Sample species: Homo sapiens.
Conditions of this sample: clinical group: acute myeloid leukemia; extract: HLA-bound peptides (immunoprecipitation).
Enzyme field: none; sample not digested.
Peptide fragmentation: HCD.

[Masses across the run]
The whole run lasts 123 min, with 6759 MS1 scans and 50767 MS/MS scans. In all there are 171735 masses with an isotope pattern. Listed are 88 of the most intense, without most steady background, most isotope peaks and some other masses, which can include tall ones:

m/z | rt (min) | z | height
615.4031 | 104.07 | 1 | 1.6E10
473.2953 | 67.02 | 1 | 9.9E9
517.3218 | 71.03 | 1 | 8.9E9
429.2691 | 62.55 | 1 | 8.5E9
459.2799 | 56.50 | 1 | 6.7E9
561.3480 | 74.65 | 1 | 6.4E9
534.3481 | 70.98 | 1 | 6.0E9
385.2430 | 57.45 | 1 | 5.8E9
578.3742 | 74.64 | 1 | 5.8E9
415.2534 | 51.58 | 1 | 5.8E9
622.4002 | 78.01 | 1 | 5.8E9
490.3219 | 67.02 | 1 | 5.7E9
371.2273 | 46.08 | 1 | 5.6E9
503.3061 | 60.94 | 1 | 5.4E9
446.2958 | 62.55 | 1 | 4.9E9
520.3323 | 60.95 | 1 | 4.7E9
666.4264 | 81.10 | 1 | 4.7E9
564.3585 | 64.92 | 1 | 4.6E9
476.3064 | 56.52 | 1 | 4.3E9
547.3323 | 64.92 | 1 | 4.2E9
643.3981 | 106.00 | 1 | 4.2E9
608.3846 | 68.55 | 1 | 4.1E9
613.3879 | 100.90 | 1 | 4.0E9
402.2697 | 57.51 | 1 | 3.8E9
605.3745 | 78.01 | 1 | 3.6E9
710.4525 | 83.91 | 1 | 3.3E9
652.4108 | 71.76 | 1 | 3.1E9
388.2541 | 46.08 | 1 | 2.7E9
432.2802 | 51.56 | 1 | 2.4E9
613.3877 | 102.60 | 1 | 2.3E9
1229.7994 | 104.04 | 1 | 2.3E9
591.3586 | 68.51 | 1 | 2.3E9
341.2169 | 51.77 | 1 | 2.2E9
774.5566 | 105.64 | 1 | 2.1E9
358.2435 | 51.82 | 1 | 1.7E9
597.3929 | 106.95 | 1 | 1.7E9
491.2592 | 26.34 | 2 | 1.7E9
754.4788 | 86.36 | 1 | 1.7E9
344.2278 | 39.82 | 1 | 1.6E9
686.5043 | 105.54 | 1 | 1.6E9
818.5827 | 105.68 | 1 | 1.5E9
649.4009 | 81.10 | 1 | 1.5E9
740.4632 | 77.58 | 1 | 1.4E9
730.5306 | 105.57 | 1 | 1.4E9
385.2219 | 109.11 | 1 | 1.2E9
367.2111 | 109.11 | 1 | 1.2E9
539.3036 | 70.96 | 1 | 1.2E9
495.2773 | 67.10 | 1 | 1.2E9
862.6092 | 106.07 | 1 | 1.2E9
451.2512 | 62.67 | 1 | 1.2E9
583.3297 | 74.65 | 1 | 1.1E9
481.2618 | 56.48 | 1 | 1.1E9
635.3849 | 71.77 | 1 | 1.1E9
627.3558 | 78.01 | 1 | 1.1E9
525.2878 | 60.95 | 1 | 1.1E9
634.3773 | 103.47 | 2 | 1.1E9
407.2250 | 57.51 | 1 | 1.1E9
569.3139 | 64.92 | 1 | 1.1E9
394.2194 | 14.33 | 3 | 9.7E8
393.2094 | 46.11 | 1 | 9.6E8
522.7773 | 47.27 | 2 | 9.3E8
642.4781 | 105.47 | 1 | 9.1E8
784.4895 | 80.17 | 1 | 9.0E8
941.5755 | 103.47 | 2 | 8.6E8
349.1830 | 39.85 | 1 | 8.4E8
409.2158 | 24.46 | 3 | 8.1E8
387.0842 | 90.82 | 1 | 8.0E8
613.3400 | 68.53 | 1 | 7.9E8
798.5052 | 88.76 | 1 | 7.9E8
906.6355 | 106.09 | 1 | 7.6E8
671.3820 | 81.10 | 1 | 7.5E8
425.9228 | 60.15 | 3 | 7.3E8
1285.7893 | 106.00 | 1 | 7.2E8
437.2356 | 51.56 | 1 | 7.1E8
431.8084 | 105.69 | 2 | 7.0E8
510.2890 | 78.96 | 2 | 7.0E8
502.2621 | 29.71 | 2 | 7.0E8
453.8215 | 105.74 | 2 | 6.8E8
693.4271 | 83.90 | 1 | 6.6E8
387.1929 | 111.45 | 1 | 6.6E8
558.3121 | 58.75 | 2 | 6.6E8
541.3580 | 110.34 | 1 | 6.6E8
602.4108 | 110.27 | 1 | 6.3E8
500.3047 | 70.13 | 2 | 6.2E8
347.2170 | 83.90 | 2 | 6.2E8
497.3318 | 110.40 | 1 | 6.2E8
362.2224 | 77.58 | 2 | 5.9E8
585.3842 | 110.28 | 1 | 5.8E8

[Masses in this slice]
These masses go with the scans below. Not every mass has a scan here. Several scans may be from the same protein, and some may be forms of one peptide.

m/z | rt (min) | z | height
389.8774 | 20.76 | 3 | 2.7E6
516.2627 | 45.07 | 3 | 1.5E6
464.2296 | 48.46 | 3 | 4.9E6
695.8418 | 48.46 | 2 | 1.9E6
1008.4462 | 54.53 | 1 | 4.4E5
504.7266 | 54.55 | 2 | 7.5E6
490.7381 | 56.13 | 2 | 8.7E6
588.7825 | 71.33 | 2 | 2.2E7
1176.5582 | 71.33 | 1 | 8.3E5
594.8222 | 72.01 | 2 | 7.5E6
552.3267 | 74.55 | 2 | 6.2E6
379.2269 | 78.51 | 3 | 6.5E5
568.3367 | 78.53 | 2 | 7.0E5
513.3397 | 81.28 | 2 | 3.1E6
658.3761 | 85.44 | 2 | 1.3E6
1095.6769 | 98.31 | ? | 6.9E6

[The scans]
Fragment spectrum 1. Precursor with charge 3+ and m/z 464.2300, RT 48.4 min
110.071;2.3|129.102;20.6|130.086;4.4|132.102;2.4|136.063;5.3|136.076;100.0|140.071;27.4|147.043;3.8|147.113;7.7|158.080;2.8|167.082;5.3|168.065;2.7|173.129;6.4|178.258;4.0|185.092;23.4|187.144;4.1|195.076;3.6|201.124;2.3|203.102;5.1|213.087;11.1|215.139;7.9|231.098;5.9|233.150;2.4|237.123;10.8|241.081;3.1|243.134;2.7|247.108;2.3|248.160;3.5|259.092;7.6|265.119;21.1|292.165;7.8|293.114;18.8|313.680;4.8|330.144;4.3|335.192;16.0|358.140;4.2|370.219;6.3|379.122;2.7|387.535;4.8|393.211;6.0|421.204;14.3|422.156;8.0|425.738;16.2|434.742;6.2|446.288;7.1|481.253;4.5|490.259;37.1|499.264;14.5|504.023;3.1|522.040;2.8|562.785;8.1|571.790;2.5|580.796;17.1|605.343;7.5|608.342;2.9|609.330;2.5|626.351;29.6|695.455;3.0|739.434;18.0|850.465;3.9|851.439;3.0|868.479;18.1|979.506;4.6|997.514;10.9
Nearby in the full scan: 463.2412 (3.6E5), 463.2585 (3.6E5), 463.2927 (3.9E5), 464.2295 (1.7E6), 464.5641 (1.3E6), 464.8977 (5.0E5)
Identified fragments:
147.113	y1+ +K
248.160	y2+ +T
335.192	y3+ +S
626.351	y5+ +YK
313.680	y5++
739.434	y6+ +I
370.219	y6++
868.479	y7+ +E
434.742	y7++
997.514	y8+ +E
499.264	y8++
580.796	y9++ +Y
387.535	y9+++
231.098	b2+ +ET
129.102	y1-H2O+
130.086	y1-NH3+
608.342	y5-H2O+
609.330	y5-NH3+
850.465	y7-H2O+
425.738	y7-H2O++
979.506	y8-H2O+
490.259	y8-H2O++
571.790	y9-H2O++
213.087	b2-H2O+
203.102	a2+
215.139	EI-CO internal
237.123	TY-CO internal
241.081	EE-H2O internal
243.134	EI internal
247.108	TY-H2O internal
259.092	EE internal
265.119	TY internal
292.165	YK internal
293.114	YE internal
422.156	YEE internal
136.076	immonium Y
Suggested sequence: ETYEEIYKSTK
Posterior probability: 99%

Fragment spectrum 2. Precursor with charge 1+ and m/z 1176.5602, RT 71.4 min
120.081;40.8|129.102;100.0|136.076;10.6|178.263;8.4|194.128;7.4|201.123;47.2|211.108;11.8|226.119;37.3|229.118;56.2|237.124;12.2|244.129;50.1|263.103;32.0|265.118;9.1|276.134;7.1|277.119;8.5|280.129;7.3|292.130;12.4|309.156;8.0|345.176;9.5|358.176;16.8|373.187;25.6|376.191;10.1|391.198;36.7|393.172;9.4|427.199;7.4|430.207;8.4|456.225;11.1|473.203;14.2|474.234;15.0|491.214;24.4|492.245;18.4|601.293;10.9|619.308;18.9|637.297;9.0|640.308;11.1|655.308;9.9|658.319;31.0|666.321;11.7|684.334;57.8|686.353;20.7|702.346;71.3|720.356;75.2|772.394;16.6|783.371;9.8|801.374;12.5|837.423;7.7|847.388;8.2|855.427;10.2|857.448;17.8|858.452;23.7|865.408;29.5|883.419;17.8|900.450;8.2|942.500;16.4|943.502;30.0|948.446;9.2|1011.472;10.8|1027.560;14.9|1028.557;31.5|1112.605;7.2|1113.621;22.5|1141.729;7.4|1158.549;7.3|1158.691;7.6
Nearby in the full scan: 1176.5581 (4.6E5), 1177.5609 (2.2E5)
Identified fragments:
686.353	y5+
801.374	y6+ +D
948.446	y7+ +F
229.118	b2+ +EV
491.214	b4+ +FD
619.308	b5+ +K
720.356	b6+ +T
883.419	b7+ +Y
1011.472	b8+ +Q
276.134	y2-H2O+
783.371	y6-H2O+
473.203	b4-H2O+
601.293	b5-H2O+
702.346	b6-H2O+
865.408	b7-H2O+
201.123	a2+
855.427	a7+
1158.549	precursor-H2O+
345.176	DKT internal
391.198	FDK internal
492.245	FDKT internal
120.081	immonium F
136.076	immonium Y
Suggested sequence: EVFDKTYQF
Posterior probability: 99%

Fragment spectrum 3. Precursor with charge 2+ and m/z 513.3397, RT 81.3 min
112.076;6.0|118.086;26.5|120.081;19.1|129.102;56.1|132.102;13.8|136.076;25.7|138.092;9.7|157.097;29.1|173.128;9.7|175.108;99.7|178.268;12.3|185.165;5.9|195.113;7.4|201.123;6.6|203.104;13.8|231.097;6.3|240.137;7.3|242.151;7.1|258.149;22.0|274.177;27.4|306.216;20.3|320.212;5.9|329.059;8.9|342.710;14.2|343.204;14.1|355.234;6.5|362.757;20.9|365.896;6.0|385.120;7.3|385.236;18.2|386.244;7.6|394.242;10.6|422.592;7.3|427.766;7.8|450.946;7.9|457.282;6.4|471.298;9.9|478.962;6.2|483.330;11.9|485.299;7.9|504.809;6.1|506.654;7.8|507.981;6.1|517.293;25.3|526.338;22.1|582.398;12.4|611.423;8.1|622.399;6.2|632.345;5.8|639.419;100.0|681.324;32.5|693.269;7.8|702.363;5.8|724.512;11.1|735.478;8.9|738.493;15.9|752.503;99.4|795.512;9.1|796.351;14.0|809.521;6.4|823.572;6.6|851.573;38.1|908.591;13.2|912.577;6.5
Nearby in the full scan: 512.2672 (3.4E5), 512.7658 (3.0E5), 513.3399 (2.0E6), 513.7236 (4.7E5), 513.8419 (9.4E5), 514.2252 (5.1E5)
Identified fragments:
118.086	y1+ +V
175.108	y2+ +G
274.177	y3+ +V
526.338	b5+
639.419	b6+ +L
320.212	b6++
752.503	b7+ +I
851.573	b8+ +V
908.591	b9+ +G
157.097	y2-H2O+
622.399	b6-NH3+
735.478	b7-NH3+
611.423	a6+
724.512	a7+
823.572	a8+
242.151	QL internal
355.234	QLI internal
483.330	KQLI internal
Suggested sequence: LGVKQLIVGV
Posterior probability: 99%

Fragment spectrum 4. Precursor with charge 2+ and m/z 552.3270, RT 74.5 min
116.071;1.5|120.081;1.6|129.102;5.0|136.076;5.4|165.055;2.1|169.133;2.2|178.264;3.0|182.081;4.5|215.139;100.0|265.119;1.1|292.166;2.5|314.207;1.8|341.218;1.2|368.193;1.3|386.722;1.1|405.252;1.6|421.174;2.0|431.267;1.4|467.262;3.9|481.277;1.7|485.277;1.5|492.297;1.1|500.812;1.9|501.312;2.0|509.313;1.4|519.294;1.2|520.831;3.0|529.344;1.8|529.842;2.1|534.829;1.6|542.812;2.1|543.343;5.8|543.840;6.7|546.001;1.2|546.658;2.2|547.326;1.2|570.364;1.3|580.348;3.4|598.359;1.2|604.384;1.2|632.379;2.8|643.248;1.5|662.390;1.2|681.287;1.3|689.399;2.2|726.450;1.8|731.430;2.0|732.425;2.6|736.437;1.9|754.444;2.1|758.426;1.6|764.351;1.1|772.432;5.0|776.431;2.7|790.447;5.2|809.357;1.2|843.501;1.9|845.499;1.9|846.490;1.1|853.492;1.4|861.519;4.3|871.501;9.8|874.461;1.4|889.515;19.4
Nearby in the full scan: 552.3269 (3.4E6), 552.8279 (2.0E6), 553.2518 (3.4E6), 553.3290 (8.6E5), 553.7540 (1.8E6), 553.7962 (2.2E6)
Identified fragments:
215.139	y2+ +PV
314.207	y3+ +V
292.166	b2+ +YK
405.252	b3+ +I
519.294	b5+ +GG
632.379	b6+ +I
689.399	b7+ +G
790.447	b8+ +T
889.515	b9+ +V
772.432	b8-H2O+
386.722	b8-H2O++
871.501	b9-H2O+
485.277	b10-NH3++
604.384	a6+
861.519	a9+
341.218	IGGI internal
136.076	immonium Y
Suggested sequence: YKIGGIGTVPV
Posterior probability: 99%

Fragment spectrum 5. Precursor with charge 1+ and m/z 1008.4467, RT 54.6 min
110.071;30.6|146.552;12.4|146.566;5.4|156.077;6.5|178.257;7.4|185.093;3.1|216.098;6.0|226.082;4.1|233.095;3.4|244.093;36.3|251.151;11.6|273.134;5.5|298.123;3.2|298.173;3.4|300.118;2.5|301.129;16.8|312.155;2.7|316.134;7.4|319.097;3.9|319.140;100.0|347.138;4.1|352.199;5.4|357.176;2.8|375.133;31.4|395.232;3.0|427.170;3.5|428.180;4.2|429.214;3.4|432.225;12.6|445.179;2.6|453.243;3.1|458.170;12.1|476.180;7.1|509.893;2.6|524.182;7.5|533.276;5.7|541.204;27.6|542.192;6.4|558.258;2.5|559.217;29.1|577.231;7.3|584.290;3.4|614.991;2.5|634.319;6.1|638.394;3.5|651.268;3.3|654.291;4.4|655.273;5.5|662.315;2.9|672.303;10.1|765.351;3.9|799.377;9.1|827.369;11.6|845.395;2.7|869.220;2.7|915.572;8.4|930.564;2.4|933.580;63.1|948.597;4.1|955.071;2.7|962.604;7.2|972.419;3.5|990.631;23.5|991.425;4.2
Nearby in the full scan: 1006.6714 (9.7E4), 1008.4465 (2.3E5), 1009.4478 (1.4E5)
Identified fragments:
319.140	y2+ +HY
432.225	y3+ +I
533.276	y4+ +T
634.319	y5+ +T
244.093	b2+ +NE
375.133	b3+ +M
476.180	b4+ +T
577.231	b5+ +T
827.369	b7+ +IH
301.129	y2-H2O+
458.170	b4-H2O+
559.217	b5-H2O+
672.303	b6-H2O+
216.098	a2+
347.138	a3+
799.377	a7+
991.425	precursor-NH3+
233.095	MT internal
251.151	IH internal
352.199	TIH internal
453.243	TTIH internal
110.071	immonium H
Suggested sequence: NEMTTIHY
Posterior probability: 99%

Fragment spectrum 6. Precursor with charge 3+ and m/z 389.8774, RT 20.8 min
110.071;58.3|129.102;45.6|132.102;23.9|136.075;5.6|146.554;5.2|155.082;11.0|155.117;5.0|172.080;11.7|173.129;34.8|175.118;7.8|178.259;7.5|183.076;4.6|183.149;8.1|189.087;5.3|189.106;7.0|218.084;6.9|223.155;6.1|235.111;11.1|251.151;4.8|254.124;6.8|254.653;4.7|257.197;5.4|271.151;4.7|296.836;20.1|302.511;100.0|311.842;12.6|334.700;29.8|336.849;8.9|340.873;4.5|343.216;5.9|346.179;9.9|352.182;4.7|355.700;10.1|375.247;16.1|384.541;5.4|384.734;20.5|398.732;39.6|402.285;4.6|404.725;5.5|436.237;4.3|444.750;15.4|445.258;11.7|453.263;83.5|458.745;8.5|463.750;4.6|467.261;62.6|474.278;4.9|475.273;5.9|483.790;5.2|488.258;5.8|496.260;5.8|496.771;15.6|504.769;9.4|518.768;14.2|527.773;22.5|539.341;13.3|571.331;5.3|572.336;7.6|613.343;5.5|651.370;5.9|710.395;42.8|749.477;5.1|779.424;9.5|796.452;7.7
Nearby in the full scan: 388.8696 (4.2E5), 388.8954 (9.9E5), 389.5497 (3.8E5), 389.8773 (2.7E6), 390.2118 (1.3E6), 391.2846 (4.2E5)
Identified fragments:
132.102	y1+ +L
235.111	y2+ +C
271.151	b2+ +NR
334.700	b5++ +QIR
796.452	b6+ +Q
398.732	b6++
467.261	b7++ +H
518.768	b8++ +C
254.124	b2-NH3+
651.370	b5-NH3+
779.424	b6-NH3+
458.745	b7-NH3++
110.071	immonium H
Suggested sequence: NRQIRQHCL
Posterior probability: 99%

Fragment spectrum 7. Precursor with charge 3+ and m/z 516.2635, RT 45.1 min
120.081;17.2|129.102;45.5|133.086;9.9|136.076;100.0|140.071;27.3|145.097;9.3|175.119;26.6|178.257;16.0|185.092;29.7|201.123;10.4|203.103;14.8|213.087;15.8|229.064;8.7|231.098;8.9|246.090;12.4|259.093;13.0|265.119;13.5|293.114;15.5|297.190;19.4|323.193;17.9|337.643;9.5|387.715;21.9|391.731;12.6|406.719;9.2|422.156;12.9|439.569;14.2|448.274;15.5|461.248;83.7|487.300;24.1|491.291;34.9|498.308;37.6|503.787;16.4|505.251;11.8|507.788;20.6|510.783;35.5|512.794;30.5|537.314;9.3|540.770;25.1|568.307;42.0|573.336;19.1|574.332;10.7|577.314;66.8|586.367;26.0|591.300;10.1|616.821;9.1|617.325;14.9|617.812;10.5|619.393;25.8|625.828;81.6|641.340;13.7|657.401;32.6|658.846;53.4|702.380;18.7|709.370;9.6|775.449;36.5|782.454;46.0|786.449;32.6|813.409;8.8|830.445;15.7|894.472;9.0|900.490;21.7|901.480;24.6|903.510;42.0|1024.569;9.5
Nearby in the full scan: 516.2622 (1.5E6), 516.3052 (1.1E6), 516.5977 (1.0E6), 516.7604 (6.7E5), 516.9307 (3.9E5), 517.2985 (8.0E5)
Compared with scan 1, this peptide measures about 156.10 Da heavier. Shared peaks include scan 1's b2+. Shifted by that mass, divided by the ion's charge: that scan's y3+ to 491.291 (y4+ here), y5+ to 782.454 (y6+ here), y5++ to 391.731 (y6++ here), y6++ to 448.274 (y7++ here), y7+ to 1024.569 (y8+ here).
Identified fragments:
175.119	y1+ +R
491.291	y4+ +STK
619.393	y5+ +K
782.454	y6+ +Y
391.731	y6++
448.274	y7++ +I
1024.569	y8+ +E
512.794	y8++
577.314	y9++ +E
658.846	y10++ +Y
439.569	y10+++
709.370	y11++ +T
231.098	b2+ +ET
503.787	y8-H2O++
568.307	y9-H2O++
213.087	b2-H2O+
203.103	a2+
422.156	YEE internal
136.076	immonium Y
Suggested sequence: ETYEEIYKSTKR
Posterior probability: 99%

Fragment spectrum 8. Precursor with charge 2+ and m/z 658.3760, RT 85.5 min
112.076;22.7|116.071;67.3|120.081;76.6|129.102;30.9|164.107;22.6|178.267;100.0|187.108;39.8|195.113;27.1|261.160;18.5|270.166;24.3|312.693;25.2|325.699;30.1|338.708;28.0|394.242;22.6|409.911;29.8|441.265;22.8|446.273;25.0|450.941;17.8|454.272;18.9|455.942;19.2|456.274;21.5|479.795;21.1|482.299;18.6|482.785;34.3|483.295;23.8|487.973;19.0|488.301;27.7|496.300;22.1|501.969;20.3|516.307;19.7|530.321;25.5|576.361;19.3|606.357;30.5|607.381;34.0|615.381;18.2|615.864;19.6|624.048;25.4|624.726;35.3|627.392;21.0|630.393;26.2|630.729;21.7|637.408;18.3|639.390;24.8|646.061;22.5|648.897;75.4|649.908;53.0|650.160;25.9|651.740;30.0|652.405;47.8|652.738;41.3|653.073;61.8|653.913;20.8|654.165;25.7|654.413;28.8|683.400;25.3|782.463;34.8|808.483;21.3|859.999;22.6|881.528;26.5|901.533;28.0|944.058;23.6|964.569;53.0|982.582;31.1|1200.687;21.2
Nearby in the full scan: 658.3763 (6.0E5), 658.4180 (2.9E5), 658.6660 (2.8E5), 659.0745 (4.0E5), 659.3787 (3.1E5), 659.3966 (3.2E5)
Identified fragments:
116.071	y1+ +P
187.108	y2+ +A
683.400	b7+
782.463	b8+ +V
881.528	b9+ +V
441.265	b9++
982.582	b10+ +T
1200.687	b12+ +FA
964.569	b10-H2O+
482.785	b10-H2O++
129.102	a2+
120.081	immonium F
Suggested sequence: GVLKPGMVVTFAP
Posterior probability: 95%

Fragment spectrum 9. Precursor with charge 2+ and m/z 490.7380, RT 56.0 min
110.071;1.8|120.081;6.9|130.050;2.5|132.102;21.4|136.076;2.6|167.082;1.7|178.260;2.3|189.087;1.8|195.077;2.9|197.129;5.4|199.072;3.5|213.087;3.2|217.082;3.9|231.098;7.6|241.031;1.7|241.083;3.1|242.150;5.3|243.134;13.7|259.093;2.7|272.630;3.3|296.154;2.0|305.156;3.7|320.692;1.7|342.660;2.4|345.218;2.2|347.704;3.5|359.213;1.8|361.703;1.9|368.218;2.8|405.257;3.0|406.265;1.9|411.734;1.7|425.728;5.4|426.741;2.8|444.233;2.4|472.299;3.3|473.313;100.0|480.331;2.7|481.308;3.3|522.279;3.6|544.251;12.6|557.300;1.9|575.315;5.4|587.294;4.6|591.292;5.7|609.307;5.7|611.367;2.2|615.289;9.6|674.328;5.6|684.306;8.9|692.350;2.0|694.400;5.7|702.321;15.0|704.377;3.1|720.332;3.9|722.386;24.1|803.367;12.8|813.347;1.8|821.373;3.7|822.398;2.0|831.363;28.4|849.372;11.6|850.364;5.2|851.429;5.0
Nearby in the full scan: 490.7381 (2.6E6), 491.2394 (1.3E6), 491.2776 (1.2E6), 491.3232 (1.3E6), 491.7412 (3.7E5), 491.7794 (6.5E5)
Identified fragments:
132.102	y1+ +L
575.315	y5+
722.386	y6+ +F
851.429	y7+ +E
259.093	b2+ +EE
720.332	b6+
849.372	b7+ +E
243.134	y2-H2O+
557.300	y5-H2O+
704.377	y6-H2O+
241.083	b2-H2O+
544.251	b4-H2O+
272.630	b4-H2O++
615.289	b5-H2O+
702.321	b6-H2O+
831.363	b7-H2O+
231.098	a2+
189.087	SE-CO internal
199.072	SE-H2O internal
217.082	SE internal
120.081	immonium F
Suggested sequence: EEFRASEL
Posterior probability: 99%

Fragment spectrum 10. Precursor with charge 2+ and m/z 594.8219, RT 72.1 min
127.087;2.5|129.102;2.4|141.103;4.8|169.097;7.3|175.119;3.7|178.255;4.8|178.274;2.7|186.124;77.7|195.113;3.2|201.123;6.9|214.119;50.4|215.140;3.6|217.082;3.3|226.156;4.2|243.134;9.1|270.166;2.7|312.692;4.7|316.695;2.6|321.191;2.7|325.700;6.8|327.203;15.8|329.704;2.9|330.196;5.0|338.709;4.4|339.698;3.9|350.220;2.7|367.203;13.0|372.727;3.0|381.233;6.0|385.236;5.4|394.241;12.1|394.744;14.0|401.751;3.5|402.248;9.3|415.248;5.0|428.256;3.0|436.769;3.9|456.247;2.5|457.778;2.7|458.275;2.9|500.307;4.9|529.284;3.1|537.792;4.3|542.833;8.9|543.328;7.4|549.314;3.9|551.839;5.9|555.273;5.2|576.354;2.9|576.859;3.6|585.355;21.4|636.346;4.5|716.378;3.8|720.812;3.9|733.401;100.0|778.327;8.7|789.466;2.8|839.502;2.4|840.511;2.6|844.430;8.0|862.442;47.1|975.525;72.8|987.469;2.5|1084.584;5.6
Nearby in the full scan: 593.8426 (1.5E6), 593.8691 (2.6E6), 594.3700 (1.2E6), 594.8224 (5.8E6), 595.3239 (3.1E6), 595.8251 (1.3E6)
Identified fragments:
175.119	y1+ +R
402.248	y4+ +GLG
549.314	y5+ +F
636.346	y6+ +S
733.401	y7+ +P
367.203	y7++
862.442	y8+ +E
975.525	y9+ +I
214.119	b2+ +NV
327.203	b3+ +I
456.247	b4+ +E
716.378	y7-NH3+
529.284	y10-NH3++
186.124	a2+
215.140	IE-CO internal
243.134	IE internal
Suggested sequence: NVIEPSFGLGR
Posterior probability: 98%

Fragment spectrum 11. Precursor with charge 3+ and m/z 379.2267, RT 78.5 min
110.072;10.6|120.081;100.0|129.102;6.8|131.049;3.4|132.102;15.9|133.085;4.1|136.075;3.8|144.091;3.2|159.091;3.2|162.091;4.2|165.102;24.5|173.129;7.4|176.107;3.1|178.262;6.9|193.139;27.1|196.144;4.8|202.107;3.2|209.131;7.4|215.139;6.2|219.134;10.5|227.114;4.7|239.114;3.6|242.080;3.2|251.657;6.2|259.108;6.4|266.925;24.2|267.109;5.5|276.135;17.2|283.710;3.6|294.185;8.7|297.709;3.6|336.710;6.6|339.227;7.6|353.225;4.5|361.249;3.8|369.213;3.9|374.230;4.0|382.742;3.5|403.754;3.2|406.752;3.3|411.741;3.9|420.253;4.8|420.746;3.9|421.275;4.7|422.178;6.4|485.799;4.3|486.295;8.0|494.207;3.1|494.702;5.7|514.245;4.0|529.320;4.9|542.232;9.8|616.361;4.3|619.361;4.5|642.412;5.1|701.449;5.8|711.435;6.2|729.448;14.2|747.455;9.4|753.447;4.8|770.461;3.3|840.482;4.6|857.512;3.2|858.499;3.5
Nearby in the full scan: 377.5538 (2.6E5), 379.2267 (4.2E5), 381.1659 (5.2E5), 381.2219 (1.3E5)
Identified fragments:
132.102	y1+ +L
219.134	y2+ +S
619.361	y5+ +RLM
747.455	y6+ +K
374.230	y6++
276.135	b2+ +FQ
729.448	y6-H2O+
485.799	y8-H2O++
259.108	b2-NH3+
120.081	immonium F
Suggested sequence: FQIKRLMSL
Posterior probability: 99%

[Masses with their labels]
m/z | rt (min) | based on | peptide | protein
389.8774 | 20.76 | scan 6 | NRQIRQHCL | UBE3C
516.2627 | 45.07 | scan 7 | ETYEEIYKSTKR | LSM3
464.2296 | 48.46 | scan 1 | ETYEEIYKSTK | LSM3
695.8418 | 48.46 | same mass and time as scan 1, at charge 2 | ETYEEIYKSTK | LSM3
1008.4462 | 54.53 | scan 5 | NEMTTIHY | AQR
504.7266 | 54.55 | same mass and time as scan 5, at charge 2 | NEMTTIHY | AQR
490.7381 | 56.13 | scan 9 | EEFRASEL | AQR
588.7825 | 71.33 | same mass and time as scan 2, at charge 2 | EVFDKTYQF | RRP36
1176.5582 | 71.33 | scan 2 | EVFDKTYQF | RRP36
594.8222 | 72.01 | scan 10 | NVIEPSFGLGR | GARS1
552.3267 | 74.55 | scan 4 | YKIGGIGTVPV | EEF1A1 (or a close relative)
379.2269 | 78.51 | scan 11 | FQIKRLMSL | UBE3C
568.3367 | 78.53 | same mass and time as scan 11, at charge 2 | FQIKRLMSL | UBE3C
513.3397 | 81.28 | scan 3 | LGVKQLIVGV | EEF1A1 (or a close relative)
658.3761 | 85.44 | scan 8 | GVLKPGMVVTFAP | EEF1A1 (or a close relative)
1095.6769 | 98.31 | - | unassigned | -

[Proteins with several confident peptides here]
- Scans 1 and 7: 2 peptides of U6 snRNA-associated Sm-like protein LSm3 (LSM3, P62310). These scans cover residues 69-80 of its 102 residues.
- Scans 3, 4 and 8: 3 peptides of Elongation factor 1-alpha 1 (EEF1A1, P68104). These scans cover residues 143-152, 254-264 and 270-282 of its 462 residues. Each could also come from a close relative.
- Scans 5 and 9: 2 peptides of RNA helicase aquarius (AQR, O60306). These scans cover residues 324-331 and 1009-1016 of its 1485 residues.
- Scans 6 and 11: 2 peptides of Ubiquitin-protein ligase E3C (UBE3C, Q15386). These scans cover residues 142-150 and 929-937 of its 1083 residues.